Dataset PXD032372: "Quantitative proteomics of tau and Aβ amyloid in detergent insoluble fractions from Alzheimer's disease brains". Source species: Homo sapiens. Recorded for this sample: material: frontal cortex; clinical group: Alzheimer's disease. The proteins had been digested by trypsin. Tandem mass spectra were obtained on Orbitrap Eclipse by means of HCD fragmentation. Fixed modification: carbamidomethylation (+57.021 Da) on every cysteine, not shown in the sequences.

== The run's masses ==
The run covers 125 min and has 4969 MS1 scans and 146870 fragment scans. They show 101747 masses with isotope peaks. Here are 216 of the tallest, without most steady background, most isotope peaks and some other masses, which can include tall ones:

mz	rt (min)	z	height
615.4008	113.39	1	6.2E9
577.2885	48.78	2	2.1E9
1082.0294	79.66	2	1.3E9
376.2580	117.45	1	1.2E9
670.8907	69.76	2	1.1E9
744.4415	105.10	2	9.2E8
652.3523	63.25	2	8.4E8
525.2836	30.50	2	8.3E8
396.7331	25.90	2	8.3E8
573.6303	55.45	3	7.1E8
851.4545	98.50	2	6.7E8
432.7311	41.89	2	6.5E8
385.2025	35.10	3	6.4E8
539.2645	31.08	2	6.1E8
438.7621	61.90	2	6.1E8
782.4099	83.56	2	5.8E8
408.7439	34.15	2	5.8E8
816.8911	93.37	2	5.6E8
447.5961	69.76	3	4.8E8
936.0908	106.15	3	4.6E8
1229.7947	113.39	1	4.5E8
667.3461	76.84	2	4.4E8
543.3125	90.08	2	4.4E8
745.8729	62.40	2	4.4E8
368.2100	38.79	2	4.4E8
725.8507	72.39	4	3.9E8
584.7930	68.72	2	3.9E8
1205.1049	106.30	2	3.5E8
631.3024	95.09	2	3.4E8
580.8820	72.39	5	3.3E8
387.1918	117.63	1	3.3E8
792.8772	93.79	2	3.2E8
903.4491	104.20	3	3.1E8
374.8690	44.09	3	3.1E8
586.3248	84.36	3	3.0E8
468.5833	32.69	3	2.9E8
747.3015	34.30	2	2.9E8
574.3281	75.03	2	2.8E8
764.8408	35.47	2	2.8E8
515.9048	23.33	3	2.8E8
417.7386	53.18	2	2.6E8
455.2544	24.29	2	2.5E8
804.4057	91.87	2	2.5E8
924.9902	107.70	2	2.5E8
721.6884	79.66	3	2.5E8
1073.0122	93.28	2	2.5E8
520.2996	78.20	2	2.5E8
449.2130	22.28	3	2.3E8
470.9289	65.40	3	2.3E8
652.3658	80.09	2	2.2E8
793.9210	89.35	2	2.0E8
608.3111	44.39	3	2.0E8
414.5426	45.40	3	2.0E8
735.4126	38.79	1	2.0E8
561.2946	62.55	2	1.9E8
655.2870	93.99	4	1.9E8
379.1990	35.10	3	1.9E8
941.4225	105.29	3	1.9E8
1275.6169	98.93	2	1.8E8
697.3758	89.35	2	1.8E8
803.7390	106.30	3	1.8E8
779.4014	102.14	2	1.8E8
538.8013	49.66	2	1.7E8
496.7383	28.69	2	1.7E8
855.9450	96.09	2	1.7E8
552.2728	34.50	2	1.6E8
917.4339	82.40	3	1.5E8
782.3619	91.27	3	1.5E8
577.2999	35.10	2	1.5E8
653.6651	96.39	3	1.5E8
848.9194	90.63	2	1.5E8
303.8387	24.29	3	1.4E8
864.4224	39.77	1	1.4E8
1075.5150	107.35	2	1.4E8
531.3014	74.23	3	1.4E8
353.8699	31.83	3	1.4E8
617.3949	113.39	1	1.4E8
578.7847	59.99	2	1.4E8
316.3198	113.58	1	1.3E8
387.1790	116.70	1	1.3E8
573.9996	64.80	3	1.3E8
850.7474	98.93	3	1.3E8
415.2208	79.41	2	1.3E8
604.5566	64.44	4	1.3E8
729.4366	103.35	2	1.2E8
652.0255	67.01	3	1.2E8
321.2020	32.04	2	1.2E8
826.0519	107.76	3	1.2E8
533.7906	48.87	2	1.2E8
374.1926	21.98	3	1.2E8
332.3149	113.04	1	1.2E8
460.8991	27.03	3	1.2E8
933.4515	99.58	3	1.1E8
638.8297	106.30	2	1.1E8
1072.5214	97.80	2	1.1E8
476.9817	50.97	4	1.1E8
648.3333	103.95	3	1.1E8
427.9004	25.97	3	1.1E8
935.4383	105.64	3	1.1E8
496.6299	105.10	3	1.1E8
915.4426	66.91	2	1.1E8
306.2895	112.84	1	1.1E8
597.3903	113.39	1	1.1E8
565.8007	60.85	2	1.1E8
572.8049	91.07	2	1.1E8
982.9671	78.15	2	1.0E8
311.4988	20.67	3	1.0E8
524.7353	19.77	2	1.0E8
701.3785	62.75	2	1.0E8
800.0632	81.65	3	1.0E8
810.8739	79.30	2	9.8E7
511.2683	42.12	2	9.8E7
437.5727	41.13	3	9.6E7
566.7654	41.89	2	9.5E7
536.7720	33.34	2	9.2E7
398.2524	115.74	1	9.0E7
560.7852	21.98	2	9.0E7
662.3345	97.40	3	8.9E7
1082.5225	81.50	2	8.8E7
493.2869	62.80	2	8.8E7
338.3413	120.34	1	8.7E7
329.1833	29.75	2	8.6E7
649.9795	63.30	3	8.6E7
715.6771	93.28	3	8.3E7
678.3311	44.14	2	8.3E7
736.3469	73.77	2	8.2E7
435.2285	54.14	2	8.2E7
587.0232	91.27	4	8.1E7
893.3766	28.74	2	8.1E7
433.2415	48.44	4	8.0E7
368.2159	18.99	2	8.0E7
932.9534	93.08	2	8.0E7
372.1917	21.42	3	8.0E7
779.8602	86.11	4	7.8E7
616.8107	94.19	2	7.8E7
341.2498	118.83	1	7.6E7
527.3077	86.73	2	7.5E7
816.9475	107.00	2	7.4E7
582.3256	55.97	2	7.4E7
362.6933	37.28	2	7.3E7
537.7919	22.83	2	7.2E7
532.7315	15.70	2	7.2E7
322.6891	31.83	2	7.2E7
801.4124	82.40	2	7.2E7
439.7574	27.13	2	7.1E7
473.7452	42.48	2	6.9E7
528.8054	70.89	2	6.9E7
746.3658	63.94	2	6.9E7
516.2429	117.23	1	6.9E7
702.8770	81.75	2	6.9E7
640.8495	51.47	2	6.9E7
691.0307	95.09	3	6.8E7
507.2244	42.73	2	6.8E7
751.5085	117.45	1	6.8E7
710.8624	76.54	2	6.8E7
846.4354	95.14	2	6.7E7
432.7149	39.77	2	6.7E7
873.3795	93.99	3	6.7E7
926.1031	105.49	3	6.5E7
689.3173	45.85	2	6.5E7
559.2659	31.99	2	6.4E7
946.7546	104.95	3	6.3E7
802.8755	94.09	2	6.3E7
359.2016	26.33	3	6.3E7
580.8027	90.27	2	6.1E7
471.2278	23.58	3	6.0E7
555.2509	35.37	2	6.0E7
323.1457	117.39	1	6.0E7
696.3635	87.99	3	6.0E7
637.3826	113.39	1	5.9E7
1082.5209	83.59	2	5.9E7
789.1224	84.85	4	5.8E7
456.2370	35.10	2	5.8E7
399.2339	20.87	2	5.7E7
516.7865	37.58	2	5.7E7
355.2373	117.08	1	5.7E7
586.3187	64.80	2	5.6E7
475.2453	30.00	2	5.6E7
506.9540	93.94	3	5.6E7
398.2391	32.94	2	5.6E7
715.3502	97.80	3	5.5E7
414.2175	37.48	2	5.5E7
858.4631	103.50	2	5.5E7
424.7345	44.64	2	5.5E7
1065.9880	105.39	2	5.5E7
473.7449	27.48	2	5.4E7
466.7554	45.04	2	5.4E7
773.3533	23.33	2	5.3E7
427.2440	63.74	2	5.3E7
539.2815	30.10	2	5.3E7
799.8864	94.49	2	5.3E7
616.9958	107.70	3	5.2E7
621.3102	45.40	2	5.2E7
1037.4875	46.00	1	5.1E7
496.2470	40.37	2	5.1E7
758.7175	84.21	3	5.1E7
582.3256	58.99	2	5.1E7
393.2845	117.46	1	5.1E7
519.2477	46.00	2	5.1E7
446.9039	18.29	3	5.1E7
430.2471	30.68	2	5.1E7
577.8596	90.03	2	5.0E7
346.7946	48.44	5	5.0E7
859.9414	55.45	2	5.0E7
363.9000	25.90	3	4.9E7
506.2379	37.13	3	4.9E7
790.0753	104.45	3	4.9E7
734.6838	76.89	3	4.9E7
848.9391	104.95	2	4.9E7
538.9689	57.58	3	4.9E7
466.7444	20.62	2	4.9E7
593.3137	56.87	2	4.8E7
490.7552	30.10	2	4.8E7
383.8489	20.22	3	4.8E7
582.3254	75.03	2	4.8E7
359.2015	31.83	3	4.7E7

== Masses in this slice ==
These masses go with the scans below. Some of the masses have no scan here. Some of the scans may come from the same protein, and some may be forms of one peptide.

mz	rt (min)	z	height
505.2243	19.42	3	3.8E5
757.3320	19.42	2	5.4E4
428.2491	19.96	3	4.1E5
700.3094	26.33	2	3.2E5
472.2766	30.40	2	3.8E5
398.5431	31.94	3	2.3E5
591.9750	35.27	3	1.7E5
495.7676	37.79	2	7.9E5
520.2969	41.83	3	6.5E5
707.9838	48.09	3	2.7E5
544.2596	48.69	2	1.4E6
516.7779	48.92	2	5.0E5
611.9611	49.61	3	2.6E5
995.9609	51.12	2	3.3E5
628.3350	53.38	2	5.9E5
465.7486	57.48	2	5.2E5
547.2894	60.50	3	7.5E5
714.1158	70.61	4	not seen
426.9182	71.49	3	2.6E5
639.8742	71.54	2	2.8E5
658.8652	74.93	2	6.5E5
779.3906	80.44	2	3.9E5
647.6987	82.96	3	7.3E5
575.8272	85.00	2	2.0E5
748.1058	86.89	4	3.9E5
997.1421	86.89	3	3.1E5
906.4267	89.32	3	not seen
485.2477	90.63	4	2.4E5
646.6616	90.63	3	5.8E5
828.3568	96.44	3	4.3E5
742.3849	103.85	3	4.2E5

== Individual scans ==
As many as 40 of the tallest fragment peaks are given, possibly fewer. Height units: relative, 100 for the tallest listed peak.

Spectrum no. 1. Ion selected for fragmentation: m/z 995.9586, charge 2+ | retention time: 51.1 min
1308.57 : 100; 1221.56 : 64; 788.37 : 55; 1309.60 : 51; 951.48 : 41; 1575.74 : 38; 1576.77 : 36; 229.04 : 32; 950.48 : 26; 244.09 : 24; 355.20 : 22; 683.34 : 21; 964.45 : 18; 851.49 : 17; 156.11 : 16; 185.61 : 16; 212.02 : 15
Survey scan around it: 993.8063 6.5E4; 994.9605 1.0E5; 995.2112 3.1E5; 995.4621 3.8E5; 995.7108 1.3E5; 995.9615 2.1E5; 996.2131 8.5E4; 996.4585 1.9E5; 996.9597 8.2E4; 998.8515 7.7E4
Assigned peaks:
QD internal 244.09
PGIS internal 355.20
b7 683.34
y15++ 788.37
y11 1221.56
y12 1308.57
y15 1575.74
Candidate peptides: {"TAQDPGISPSQSLCAESSR": "60%"}

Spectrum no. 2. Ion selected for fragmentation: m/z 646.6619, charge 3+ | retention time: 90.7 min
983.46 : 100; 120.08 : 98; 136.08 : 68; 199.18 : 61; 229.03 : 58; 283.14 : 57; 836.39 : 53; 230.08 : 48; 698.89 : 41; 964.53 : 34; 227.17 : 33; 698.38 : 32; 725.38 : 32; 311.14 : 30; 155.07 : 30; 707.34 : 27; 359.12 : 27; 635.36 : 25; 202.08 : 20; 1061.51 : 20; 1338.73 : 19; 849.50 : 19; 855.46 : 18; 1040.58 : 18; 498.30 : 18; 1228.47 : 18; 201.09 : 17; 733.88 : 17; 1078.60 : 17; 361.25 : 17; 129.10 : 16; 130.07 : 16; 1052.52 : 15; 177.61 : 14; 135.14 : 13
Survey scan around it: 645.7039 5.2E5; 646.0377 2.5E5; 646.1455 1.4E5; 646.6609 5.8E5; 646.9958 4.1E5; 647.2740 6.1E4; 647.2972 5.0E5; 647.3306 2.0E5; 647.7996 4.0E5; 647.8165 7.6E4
Assigned peaks:
immonium F 120.08
y1-H2O 129.10
a2 202.08
b2 230.08
b3 359.12
y3 361.25
y4 498.30
y5 635.36
y12-NH3++ 725.38
y7 849.50
y8 964.53
y11 1338.73
Candidate peptides: {"NDEIQNFIDTLHHTLK": "99%"}

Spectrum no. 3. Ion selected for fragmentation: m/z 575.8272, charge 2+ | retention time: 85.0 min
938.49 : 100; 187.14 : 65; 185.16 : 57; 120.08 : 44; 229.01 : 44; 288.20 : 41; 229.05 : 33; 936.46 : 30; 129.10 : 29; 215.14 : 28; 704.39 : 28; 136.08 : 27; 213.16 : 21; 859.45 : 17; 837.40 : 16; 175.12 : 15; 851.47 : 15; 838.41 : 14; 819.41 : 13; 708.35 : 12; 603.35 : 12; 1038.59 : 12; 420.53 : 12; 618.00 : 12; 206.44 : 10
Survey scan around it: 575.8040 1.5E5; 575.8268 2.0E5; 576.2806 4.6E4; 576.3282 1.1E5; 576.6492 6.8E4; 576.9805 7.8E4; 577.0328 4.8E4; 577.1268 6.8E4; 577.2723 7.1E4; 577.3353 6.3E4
Assigned peaks:
immonium F 120.08
y1 175.12
a2 185.16
TL-CO internal 187.14
b2 213.16
TL internal 215.14
y2 288.20
y5 603.35
y6 704.39
y7 851.47
y8 938.49
Candidate peptides: {"LVSFTLSDLR": "99%"}

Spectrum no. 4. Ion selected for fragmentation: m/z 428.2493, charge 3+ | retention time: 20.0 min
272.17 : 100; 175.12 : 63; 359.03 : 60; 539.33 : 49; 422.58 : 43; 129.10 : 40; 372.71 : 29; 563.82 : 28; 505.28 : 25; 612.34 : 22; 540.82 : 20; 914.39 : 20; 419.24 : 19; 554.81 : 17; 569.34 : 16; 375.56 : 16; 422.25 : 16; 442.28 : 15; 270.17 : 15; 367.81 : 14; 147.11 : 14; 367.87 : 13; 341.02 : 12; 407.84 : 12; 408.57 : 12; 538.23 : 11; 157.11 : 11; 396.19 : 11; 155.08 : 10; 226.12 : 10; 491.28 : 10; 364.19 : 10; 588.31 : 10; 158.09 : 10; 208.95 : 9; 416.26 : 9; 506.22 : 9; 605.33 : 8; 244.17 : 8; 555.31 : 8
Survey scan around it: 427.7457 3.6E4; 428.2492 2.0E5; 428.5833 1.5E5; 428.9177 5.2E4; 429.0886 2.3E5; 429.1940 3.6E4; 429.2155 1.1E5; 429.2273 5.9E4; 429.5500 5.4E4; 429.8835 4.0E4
Assigned peaks:
y1-H2O 157.11
y1-NH3 158.09
y1 175.12
y5++ 270.17
b7-NH3++ 364.19
b7++ 372.71
precursor-H2O+++ 422.25
precursor-NH3+++ 422.58
y4 442.28
b10++ 505.28
y5 539.33
b11++ 554.81
y11-NH3++ 555.31
y11++ 563.82
b6 588.31
Candidate peptides: {"RTSVGSRPPAVR": "99%"}

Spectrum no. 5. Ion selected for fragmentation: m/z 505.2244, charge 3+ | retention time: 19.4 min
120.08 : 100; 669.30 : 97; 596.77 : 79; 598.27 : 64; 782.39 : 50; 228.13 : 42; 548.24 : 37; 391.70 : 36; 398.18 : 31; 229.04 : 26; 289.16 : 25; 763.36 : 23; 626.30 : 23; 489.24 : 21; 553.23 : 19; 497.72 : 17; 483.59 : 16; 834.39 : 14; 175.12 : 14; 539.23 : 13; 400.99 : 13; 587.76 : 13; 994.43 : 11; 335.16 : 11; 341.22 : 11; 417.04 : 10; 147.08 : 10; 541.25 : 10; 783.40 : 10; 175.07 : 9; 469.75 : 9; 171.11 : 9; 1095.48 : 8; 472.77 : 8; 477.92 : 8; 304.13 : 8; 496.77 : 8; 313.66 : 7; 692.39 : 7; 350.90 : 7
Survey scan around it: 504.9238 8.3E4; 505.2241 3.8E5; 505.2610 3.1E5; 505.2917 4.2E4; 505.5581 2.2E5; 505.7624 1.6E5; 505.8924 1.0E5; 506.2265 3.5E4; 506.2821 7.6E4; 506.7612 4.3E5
Assigned peaks:
immonium F 120.08
a2 147.08
b2 175.07
y1 175.12
b3-H2O 304.13
y5++ 313.66
y10+++ 398.18
y4 489.24
y8++ 497.72
y9-H2O++ 539.23
y9++ 548.24
y10-H2O++ 587.76
y10++ 596.77
y5 626.30
y6 763.36
y7 834.39
y8 994.43
y9 1095.48
Candidate peptides: {"SSFPTCAHHGQER": "99%"}
Likely also present: AGVLAGHDNR (2+), giving b3 228.13, y2 289.16, b4 341.22, y4 541.25, y5 598.27, y6 669.30, y7 782.39

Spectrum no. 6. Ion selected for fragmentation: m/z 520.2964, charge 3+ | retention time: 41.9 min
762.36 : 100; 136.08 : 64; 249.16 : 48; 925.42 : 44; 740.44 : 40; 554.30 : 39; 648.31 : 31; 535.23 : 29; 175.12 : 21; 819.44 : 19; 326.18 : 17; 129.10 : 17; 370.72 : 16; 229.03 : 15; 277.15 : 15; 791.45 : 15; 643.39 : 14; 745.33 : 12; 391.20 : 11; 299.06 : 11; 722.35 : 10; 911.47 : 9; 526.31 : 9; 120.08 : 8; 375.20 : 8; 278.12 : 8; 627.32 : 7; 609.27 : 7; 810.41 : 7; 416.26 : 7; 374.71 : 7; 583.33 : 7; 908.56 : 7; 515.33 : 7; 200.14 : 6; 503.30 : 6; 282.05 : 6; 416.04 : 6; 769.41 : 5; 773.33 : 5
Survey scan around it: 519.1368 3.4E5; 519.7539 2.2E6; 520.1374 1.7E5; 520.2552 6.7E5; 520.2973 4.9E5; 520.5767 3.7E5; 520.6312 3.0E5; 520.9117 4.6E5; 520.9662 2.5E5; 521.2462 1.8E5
Assigned peaks:
y1 175.12
b6++ 326.18
y6++ 370.72
b7++ 374.71
y3 416.26
y9++ 503.30
y4 515.33
a5 526.31
b5 554.30
y5 643.39
y6 740.44
a8 791.45
b8 819.44
Candidate peptides: {"QRPTAPPAPQVLQR": "99%"}

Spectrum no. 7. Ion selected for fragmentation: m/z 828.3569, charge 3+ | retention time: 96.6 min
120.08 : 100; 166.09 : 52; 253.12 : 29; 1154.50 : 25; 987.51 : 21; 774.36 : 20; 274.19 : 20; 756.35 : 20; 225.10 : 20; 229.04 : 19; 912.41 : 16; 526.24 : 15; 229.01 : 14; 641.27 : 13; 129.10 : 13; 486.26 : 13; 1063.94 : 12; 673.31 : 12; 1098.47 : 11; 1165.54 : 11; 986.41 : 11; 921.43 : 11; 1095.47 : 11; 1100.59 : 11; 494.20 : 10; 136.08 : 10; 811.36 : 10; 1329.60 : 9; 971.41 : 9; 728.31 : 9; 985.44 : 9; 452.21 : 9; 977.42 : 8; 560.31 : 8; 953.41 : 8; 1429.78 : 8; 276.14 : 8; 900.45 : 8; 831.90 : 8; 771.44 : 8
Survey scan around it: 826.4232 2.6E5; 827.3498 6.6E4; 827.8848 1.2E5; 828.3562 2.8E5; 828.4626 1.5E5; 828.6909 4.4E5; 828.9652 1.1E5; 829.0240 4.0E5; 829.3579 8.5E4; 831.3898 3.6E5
Assigned peaks:
immonium F 120.08
y1 166.09
b2 225.10
y2 253.12
b8-H2O++ 452.21
PGHSD internal 494.20
b5 526.24
PGHSDF internal 641.27
b6 673.31
b7-H2O 756.35
b7 774.36
b8 921.43
b18++ 985.44
b10 1095.47
y11 1154.50
b12 1329.60
Candidate peptides: {"HSGPFFTFSSSFPGHSDFSSSSF": "90%"}

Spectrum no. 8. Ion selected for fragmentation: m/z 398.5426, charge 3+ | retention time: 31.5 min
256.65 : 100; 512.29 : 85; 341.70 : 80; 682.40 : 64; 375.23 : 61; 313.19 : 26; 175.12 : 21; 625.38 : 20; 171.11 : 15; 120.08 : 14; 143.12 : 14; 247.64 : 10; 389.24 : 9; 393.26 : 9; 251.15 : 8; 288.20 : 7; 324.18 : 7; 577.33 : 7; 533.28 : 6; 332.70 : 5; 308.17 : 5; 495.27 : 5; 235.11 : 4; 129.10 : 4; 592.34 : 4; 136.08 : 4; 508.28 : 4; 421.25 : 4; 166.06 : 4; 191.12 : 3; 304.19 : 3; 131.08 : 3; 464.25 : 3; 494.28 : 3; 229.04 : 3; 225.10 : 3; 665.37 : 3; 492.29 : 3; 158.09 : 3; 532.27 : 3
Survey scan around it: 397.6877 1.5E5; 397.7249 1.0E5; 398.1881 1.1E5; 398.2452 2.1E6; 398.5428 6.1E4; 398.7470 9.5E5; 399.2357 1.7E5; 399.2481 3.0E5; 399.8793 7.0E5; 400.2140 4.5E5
Assigned peaks:
y4-H2O++ 247.64
y4++ 256.65
y5-H2O++ 304.19
y5++ 313.19
y6-H2O++ 332.70
y6++ 341.70
y3 375.23
y4-H2O 494.28
y4 512.29
y5 625.38
y6-NH3 665.37
y6 682.40
Candidate peptides: {"DGLPEGIHLDK": "70%"}

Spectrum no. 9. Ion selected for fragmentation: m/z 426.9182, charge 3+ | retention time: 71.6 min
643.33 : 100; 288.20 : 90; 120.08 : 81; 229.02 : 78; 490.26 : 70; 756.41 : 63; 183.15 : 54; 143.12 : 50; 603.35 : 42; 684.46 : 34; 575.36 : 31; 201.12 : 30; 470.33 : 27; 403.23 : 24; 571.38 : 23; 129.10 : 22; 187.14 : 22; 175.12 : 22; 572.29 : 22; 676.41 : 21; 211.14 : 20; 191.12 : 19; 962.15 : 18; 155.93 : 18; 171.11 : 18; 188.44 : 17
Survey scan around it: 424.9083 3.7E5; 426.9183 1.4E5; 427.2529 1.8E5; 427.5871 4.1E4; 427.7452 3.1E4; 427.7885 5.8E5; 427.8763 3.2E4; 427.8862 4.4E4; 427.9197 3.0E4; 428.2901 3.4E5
Compared with scan 3, this peptide measures about 128.09 Da heavier. The peaks in common include that scan's y1, y2 and y5.
Assigned peaks:
immonium F 120.08
y1 175.12
y2 288.20
y3 403.23
y4 490.26
b5 575.36
y5 603.35
b6 676.41
Candidate peptides: {"KLVSFTLSDLR": "99%"}

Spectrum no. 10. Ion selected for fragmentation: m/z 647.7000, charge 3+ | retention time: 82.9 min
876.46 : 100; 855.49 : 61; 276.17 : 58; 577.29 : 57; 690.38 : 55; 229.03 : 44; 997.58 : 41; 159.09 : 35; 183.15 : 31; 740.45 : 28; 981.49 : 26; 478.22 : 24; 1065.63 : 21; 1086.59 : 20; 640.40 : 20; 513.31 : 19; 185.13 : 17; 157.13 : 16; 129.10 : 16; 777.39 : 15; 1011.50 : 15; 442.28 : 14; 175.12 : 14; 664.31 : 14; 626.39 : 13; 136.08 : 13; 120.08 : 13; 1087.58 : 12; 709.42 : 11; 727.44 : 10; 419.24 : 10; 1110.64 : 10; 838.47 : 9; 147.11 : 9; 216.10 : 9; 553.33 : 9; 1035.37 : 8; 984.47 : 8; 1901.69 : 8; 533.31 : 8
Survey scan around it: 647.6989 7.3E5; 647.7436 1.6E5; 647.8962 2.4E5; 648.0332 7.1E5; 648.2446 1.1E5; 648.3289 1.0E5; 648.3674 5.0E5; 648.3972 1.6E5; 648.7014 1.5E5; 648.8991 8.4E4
Assigned peaks:
immonium W 159.09
y1 175.12
SQ internal 216.10
y2 276.17
b8-H2O++ 419.24
y4 478.22
b10++ 533.31
y5 577.29
b6 640.40
y6 690.38
b7-H2O 709.42
b7 727.44
b8-NH3 838.47
b8 855.49
y7 876.46
b10 1065.63
y9 1086.59
Candidate peptides: {"KIVEGISQPIWLVSDTR": "99%"}

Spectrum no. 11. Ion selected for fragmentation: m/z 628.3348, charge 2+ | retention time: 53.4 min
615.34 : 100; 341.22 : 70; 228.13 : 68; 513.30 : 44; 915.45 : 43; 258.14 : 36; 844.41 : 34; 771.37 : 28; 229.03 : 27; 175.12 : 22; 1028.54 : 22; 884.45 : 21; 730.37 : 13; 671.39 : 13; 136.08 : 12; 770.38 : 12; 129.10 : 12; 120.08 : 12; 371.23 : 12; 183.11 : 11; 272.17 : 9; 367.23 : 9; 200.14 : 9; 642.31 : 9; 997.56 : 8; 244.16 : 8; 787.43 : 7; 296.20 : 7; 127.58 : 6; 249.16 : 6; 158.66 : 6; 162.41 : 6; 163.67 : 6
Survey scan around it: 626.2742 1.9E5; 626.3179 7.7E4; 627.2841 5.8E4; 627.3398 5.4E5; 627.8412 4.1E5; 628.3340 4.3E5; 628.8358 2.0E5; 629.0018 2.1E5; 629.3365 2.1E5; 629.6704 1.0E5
Assigned peaks:
y1 175.12
a2 200.14
b2 228.13
b3 341.22
y5 615.34
y6 730.37
y7 844.41
y8 915.45
y9 1028.54
Candidate peptides: {"LNLANDPTIER": "99%"}

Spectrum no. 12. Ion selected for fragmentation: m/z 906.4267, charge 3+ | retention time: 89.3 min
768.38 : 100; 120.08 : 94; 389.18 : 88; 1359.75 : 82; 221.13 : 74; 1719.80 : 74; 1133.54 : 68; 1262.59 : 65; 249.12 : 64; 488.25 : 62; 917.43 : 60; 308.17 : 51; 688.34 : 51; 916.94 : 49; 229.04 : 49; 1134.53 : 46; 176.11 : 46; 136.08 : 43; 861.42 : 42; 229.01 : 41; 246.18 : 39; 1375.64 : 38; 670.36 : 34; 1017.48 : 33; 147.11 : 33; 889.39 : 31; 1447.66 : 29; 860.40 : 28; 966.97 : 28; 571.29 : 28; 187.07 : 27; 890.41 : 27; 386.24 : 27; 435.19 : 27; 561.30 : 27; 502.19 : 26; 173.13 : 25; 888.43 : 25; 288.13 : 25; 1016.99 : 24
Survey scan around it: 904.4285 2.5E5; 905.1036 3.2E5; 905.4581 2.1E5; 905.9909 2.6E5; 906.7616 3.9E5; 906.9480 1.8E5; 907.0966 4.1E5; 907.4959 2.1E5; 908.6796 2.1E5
Assigned peaks:
immonium F 120.08
immonium Y 136.08
y1 147.11
GE internal 187.07
a2 221.13
y2 246.18
b2 249.12
b3-H2O 288.13
b4 435.19
y4 561.30
y11++ 688.34
y15++ 860.40
y6 861.42
y16++ 916.94
y18++ 1016.99
y18++ 13C 1017.48
y9 1133.54
y10 1262.59
y11 1375.64
y15 1719.80
Candidate peptides: {"FTGESYTVLGDTAIESGQHYWEVK": "99%"}

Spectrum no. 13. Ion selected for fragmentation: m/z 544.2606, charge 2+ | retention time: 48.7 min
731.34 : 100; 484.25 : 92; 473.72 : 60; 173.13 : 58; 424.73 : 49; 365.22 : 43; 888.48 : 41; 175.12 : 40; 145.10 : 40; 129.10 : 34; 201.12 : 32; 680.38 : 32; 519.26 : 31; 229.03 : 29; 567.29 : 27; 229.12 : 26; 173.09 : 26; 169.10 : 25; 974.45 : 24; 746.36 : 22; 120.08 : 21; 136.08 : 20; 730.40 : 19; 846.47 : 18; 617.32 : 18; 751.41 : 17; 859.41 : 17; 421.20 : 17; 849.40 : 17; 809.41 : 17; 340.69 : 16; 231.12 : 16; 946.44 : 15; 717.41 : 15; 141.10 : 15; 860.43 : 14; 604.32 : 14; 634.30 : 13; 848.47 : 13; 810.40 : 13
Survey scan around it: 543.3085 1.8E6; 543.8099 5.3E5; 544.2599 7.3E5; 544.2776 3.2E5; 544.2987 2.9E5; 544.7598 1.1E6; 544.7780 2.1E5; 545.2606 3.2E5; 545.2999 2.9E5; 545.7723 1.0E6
Assigned peaks:
y1 175.12
a2 201.12
b2 229.12
y7-H2O++ 421.20
y4 519.26
y5 634.30
y6 731.34
y7 859.41
y8 974.45
Candidate peptides: {"LDQPDWTGR": "99%"}

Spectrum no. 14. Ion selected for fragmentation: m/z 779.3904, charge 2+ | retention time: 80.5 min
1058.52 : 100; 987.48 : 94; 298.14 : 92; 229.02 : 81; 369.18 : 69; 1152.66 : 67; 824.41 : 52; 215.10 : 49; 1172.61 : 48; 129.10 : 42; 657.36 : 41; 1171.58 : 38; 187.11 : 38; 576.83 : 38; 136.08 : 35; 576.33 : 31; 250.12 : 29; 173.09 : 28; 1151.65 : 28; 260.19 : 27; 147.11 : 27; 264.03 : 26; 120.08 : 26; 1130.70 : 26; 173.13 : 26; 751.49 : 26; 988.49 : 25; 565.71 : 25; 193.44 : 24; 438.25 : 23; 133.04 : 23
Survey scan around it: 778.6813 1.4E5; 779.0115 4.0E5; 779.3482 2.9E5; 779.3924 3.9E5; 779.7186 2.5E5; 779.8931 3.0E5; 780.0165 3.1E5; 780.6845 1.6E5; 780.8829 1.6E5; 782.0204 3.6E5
Assigned peaks:
y1-H2O 129.10
immonium Y 136.08
y1 147.11
TA internal 173.09
a2 187.11
b2 215.10
y2 260.19
b3-H2O 298.14
b4-H2O 369.18
y7 824.41
y8 987.48
y9 1058.52
y10 1171.58
Candidate peptides: {"DVTALAYSQDAYLK": "99%"}

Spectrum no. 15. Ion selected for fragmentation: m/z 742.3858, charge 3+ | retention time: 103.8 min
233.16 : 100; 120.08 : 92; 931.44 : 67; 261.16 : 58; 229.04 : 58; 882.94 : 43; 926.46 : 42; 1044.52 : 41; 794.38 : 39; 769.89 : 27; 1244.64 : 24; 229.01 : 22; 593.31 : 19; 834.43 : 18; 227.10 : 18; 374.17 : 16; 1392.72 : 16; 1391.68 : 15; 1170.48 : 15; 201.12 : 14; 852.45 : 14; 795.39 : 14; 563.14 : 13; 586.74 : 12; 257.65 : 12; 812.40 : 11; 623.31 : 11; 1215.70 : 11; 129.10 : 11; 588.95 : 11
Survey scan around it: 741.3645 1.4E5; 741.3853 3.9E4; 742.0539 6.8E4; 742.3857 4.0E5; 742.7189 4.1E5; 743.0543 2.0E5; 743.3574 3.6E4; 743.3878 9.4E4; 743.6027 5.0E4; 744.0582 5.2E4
Assigned peaks:
immonium F 120.08
IS internal 201.12
PE internal 227.10
a2 233.16
b2 261.16
y5 593.31
y13++ 769.89
y7 794.38
b7 834.43
y15++ 882.94
y16++ 926.46
y8 931.44
y9 1044.52
y11 1244.64
y12 1391.68
Candidate peptides: {"FLISPEFFTVLHSNPSAYR": "99%"}

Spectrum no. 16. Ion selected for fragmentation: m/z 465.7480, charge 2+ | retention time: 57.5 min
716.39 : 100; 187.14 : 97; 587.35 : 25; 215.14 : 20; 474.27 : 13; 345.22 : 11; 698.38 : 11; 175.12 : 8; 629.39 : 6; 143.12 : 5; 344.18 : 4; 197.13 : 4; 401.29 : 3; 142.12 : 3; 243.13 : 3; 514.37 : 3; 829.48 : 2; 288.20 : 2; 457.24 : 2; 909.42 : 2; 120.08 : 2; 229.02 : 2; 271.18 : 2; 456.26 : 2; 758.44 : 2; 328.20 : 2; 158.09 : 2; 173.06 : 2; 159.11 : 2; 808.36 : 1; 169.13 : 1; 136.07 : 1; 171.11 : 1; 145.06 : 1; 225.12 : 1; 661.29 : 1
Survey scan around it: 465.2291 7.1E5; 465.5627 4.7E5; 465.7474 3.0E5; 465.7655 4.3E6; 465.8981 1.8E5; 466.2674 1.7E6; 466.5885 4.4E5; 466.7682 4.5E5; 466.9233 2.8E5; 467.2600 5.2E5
Assigned peaks:
a2 145.06
y1-NH3 158.09
b2 173.06
y1 175.12
y2-NH3 271.18
y2 288.20
y3 401.29
precursor-NH3++ 457.24
y4 514.37
y5 629.39
y6 758.44
Candidate peptides: {"DGEDIILR": "90%"}
Likely also present: TIEIEGLR (2+), giving b2 215.14, b3 344.18, y3 345.22, y4 474.27, y5 587.35, y6 716.39, y7 829.48

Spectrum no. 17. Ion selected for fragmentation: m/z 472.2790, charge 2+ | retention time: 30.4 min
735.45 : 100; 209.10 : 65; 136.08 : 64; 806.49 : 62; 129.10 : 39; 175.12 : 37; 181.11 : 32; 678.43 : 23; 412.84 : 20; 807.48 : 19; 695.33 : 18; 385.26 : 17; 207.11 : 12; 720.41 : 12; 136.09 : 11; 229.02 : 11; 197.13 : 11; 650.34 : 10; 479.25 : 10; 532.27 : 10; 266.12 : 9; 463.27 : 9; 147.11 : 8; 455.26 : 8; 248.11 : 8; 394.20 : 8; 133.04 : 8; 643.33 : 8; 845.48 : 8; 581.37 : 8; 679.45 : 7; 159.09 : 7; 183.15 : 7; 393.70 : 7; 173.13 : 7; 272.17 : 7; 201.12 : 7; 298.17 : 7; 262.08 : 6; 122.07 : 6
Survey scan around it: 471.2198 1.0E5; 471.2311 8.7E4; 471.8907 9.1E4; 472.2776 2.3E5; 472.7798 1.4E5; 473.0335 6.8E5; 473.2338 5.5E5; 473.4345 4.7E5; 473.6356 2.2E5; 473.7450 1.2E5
Assigned peaks:
y1 175.12
a2 181.11
PV internal 197.13
b2 209.10
b3-H2O 248.11
b3 266.12
y2 272.17
y3 385.26
precursor-H2O++ 463.27
y6 678.43
y7 735.45
y8 806.49
Candidate peptides: {"HAGPPVLPR": "99%"}

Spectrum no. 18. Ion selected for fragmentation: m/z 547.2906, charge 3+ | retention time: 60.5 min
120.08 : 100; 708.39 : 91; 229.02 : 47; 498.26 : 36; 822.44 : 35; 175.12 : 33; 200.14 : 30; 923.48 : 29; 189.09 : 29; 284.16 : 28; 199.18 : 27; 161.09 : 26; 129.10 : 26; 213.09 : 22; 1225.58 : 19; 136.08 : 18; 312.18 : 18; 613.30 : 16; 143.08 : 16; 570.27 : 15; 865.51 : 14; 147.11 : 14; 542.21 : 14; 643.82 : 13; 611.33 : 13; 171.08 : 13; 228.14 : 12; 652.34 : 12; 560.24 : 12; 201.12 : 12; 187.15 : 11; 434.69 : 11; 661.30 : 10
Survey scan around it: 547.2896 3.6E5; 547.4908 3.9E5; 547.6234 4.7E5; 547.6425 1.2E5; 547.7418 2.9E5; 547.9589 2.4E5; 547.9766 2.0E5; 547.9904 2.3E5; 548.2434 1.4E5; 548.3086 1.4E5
Assigned peaks:
a2 161.09
b2-H2O 171.08
y1 175.12
b2 189.09
IS internal 201.12
b3-H2O 284.16
y2 312.18
y3 498.26
y4 611.33
y10++ 613.30
y5 708.39
y6 822.44
y7 923.48
Candidate peptides: {"STIISNTTNPIWHR": "99%"}

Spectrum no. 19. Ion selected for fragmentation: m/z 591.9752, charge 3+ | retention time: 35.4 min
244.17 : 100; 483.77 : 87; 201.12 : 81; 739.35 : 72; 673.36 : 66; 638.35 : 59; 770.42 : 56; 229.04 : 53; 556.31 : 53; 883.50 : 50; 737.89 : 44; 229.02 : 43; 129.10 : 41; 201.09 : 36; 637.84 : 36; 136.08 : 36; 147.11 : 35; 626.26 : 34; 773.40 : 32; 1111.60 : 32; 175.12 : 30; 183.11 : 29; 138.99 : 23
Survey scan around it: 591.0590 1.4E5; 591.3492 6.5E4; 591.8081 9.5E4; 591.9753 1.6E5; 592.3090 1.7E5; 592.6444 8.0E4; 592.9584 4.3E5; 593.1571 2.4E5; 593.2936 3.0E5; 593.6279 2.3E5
Assigned peaks:
immonium Y 136.08
y1 175.12
AE internal 201.09
a2 201.12
y9++ 556.31
y10++ 637.84
y11++ 673.36
y12++ 737.89
y6 770.42
y13++ 773.40
Candidate peptides: {"EVAEAYEVLSDKHKR": "99%"}

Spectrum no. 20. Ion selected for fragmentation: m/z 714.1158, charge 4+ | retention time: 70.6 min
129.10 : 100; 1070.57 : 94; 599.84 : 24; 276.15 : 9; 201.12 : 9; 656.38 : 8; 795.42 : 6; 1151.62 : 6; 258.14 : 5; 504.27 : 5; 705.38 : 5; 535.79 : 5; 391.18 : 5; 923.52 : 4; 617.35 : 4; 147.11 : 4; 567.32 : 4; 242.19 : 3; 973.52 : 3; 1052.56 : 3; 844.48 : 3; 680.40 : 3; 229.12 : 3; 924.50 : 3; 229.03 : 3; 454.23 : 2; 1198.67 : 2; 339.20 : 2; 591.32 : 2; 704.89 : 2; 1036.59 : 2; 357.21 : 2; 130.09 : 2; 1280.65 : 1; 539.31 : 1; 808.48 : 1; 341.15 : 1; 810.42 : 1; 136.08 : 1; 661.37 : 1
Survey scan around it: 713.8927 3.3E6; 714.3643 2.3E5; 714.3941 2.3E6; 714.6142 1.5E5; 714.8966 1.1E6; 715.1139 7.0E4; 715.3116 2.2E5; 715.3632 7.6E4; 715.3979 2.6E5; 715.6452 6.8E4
Assigned peaks:
b2 242.19
b7-H2O++ 339.20
y9-NH3++ 591.32
y9++ 599.84
y10++ 656.38
y11-H2O++ 704.89
y11-NH3++ 705.38
b9 923.52
y9 1198.67
Candidate peptides: {"KLGVPEADLCSPCDILQ(+0.98)LDFRHIR": "35%", "QREHYEATIQRHLAFIDQLIEDK": "10%"}

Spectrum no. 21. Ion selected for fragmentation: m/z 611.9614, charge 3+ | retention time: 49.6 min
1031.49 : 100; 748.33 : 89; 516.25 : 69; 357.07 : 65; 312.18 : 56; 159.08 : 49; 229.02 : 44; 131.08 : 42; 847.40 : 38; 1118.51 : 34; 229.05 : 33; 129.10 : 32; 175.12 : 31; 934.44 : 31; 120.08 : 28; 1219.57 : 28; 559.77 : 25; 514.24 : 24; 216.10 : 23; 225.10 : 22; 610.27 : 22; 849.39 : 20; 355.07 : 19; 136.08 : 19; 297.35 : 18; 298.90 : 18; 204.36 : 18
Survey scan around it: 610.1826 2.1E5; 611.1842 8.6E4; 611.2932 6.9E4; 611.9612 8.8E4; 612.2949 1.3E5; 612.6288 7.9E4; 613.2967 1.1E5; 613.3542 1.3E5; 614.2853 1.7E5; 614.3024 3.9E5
Assigned peaks:
immonium F 120.08
a2 131.08
b2 159.08
y1 175.12
SQ internal 216.10
y2 312.18
y4 514.24
y9++ 516.25
y10++ 559.77
y6 748.33
y7 847.40
y8 934.44
y9 1031.49
y10 1118.51
y11 1219.57
Candidate peptides: {"SASQGALTSPSVSFSN(+0.98)HR": "98%"}

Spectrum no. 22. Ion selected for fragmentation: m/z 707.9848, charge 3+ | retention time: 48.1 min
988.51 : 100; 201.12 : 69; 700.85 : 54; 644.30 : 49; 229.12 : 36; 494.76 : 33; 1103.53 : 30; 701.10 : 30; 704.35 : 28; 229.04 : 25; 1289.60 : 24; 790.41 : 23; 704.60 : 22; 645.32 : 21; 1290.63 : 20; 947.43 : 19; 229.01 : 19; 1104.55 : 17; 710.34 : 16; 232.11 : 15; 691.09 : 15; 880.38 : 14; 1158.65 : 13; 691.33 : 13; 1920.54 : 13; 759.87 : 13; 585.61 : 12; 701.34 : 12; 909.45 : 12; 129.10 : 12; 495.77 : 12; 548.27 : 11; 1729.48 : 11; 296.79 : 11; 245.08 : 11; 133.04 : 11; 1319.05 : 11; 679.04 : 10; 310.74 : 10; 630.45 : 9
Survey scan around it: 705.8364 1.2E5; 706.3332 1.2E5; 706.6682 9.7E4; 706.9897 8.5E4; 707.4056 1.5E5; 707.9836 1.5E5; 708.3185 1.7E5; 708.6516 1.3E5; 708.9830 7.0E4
Assigned peaks:
y1-H2O 129.10
immonium C(cam) 133.04
a2 201.12
b2 229.12
ED internal 245.08
y10++ 494.76
y5 548.27
y12++ 645.32
y8 790.41
b16++ 880.38
y17++ 947.43
y10 988.51
y11 1103.53
y12 1289.60
Candidate peptides: {"VEDTCVEWDPTGGKGQESK": "90%"}

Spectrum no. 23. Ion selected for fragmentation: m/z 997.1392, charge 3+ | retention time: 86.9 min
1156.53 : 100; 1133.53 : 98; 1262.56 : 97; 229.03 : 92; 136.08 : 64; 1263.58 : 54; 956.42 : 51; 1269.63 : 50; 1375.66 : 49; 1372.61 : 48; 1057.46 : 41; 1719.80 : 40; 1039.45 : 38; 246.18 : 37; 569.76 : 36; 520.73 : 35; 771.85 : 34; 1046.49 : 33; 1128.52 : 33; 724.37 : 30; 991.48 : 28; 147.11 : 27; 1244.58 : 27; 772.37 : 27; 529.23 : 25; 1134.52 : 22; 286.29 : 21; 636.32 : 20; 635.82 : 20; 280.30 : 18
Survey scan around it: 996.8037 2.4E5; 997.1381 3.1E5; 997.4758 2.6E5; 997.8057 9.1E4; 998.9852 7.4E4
Assigned peaks:
immonium Y 136.08
y1 147.11
y2 246.18
b9++ 529.23
b10-H2O++ 569.76
y5 724.37
b14++ 771.85
b8 956.42
b19-H2O++ 991.48
b9-H2O 1039.45
y8 1046.49
b9 1057.46
a10 1128.52
y9 1133.53
b10 1156.53
y10-H2O 1244.58
y10 1262.56
b11 1269.63
y11 1375.66
y15 1719.80
Candidate peptides: {"DRFTGESYTVLGDTAIESGQHYWEVK with an M+1 precursor": "90%"}

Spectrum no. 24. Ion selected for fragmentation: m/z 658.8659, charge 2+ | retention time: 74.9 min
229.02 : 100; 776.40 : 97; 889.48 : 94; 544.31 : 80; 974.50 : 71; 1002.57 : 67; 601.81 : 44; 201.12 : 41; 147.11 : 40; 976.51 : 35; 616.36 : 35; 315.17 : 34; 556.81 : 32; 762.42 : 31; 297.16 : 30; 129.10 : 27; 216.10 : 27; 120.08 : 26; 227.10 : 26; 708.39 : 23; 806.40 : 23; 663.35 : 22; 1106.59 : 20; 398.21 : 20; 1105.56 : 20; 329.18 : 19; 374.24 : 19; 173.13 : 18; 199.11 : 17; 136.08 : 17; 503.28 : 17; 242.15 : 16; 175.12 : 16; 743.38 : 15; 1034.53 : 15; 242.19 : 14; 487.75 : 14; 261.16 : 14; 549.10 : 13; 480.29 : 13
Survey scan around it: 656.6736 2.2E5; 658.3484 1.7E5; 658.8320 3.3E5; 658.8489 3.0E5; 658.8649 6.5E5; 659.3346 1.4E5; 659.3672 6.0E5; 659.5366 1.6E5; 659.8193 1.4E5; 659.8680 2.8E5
Assigned peaks:
y1-H2O 129.10
y1 147.11
y2-H2O 242.19
b3-H2O 297.16
b3 315.17
SQL internal 329.18
y3 374.24
y4 503.28
y9-H2O++ 556.81
y5 616.36
y6 776.40
y7 889.48
y8 1002.57
Candidate peptides: {"VSQLLCLENIK": "99%"}

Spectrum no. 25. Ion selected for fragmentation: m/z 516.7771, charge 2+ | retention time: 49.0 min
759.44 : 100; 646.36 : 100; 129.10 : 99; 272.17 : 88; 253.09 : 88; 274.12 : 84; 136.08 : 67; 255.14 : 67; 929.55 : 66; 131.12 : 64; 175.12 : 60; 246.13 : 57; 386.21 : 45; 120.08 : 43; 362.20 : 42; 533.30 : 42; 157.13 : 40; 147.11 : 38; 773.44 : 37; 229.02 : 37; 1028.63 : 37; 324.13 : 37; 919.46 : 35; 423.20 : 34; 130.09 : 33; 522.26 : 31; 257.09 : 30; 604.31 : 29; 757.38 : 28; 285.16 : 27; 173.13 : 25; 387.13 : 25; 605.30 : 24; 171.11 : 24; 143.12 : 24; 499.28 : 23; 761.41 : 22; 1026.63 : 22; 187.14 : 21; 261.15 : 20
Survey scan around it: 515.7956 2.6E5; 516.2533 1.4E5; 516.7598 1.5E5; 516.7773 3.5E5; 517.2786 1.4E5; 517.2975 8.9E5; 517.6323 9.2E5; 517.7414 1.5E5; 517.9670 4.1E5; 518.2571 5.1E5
Assigned peaks:
y1-H2O 129.10
y1-NH3 130.09
y1 147.11
a2 246.13
y2 261.15
b2 274.12
IGN internal 285.16
y3 362.20
y6 646.36
y7 759.44
y8 919.46
Candidate peptides: {"LCIGNITNK": "95%"}
Likely also present: DHAVVVGVYRPLPK (3+), giving b2 253.09, b3 324.13, b4 423.20, b5 522.26, y8 929.55, y9 1028.63

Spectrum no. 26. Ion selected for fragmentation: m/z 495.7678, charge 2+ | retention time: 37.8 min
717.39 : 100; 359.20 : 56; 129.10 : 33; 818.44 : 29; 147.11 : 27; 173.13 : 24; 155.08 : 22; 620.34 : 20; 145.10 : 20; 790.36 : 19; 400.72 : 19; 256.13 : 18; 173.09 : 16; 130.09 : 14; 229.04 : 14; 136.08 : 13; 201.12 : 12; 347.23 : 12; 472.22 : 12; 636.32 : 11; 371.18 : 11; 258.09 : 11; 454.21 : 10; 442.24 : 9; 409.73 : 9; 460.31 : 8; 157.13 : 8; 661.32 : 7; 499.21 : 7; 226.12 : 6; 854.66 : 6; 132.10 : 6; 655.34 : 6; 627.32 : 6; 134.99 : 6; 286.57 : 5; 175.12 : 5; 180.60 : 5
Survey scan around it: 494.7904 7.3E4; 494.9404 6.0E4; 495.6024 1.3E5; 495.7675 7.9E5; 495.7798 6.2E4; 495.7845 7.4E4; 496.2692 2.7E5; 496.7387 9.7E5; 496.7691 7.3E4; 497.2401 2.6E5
Assigned peaks:
y1-H2O 129.10
y1-NH3 130.09
a2 145.10
y1 147.11
b2-H2O 155.08
b2 173.09
TV-CO internal 173.13
TV internal 201.12
b3-H2O 256.13
PC internal 258.09
y3 347.23
y6++ 359.20
PCI internal 371.18
y7-H2O++ 400.72
y4 460.31
TPCI internal 472.22
y5 620.34
y6 717.39
y7 818.44
Candidate peptides: {"ATTPCITVK": "99%"}

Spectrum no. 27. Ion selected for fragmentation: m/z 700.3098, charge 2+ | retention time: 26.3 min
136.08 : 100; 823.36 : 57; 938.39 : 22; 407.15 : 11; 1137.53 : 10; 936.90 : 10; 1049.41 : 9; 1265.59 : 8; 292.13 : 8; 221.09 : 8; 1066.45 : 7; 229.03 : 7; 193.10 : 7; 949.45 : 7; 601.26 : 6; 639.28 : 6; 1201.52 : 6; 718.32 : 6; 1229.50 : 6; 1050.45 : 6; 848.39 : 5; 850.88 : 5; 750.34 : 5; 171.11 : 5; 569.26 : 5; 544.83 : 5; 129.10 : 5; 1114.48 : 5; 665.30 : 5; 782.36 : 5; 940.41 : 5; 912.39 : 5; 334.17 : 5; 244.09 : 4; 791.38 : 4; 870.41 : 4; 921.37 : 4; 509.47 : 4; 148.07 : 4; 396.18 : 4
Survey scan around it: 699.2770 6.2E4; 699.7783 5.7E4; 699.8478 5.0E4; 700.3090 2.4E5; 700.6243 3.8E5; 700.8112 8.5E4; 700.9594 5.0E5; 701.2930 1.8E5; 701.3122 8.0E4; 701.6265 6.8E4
Assigned peaks:
y1-H2O 129.10
immonium Y 136.08
b2 171.11
QD internal 244.09
YQ internal 292.13
b3 334.17
YQD internal 407.15
y6 639.28
y8 823.36
b8 848.39
y9-NH3 921.37
y9 938.39
y10-NH3 1049.41
y10 1066.45
y11 1229.50
Candidate peptides: {"VAYQDPSSGCTSK": "99%"}
Likely also present: YGDGGSSFQSTTGHCVHM(+15.99)R (3+), giving b2 221.09, y5 718.32, y7 912.39, y9 1114.48, y10 1201.52

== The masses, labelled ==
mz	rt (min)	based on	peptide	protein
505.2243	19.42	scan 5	SSFPTCAHHGQER	HECW2
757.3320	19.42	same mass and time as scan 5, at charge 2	SSFPTCAHHGQER	HECW2
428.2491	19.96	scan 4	RTSVGSRPPAVR	FSD1L
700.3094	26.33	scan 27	VAYQDPSSGCTSK	RIN1
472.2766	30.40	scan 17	HAGPPVLPR	HECW2
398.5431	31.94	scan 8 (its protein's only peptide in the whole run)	DGLPEGIHLDK (uncertain)	ZNF217, if the peptide is right (rests on one peptide)
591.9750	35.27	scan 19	EVAEAYEVLSDKHKR	DNAJB2
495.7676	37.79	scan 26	ATTPCITVK	HECW2
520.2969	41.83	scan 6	QRPTAPPAPQVLQR	HECW2
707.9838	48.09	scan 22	VEDTCVEWDPTGGKGQESK	FSD1L
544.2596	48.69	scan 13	LDQPDWTGR	NECAP1
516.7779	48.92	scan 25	LCIGNITNK	NECAP1
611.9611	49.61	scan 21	SASQGALTSPSVSFSN(+0.98)HR	ARHGAP21
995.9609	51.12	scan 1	TAQDPGISPSQSLCAESSR (uncertain)	CCM2, if the peptide is right
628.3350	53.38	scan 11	LNLANDPTIER	ATP6V1B2 (or a close relative)
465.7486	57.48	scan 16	DGEDIILR	CCM2
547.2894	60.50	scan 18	STIISNTTNPIWHR	HECW2
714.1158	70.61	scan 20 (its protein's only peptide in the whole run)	KLGVPEADLCSPCDILQ(+0.98)LDFRHIR (only a guess)	LRCH1, if the peptide is right (rests on one peptide)
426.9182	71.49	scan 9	KLVSFTLSDLR	HECW2
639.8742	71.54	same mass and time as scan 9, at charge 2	KLVSFTLSDLR	HECW2
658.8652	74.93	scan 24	VSQLLCLENIK	ARL6
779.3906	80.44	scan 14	DVTALAYSQDAYLK	ARHGAP21
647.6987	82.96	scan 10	KIVEGISQPIWLVSDTR	PMVK
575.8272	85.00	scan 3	LVSFTLSDLR	HECW2
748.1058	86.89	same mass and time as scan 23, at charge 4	DRFTGESYTVLGDTAIESGQHYWEVK with an M+1 precursor	FSD1L
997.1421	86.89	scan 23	DRFTGESYTVLGDTAIESGQHYWEVK with an M+1 precursor	FSD1L
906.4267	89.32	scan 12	FTGESYTVLGDTAIESGQHYWEVK	FSD1L
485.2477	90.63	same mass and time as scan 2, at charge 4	NDEIQNFIDTLHHTLK	FSD1L
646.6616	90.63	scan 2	NDEIQNFIDTLHHTLK	FSD1L
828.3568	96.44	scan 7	HSGPFFTFSSSFPGHSDFSSSSF	DNAJB2
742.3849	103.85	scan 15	FLISPEFFTVLHSNPSAYR	HECW2

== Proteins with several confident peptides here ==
- Scans 2, 4, 12, 22 and 23: 5 peptides of FSD1-like protein (FSD1L, Q9BXM9). These scans cover residues 51-66, 315-333, 350-361 and 365-390 of its 530 residues.
- Scans 3, 5, 6, 9, 15, 17, 18 and 26: 8 peptides of E3 ubiquitin-protein ligase HECW2 (HECW2, Q9P2P5). These scans cover residues 152-160, 183-193, 219-231, 233-246, 836-849, 924-942 and 1052-1060 of its 1572 residues.
- Scans 7 and 19: 2 peptides of DnaJ homolog subfamily B member 2 (DNAJB2, P25686). These scans cover residues 48-62 and 133-155 of its 324 residues.
- Scans 13 and 25: 2 peptides of Adaptin ear-binding coat-associated protein 1 (NECAP1, Q8NC96). These scans cover residues 38-46 and 161-169 of its 275 residues.
- Scans 14 and 21: 2 peptides of Rho GTPase-activating protein 21 (ARHGAP21, Q5T5U3). These scans cover residues 171-184 and 475-492 of its 1958 residues.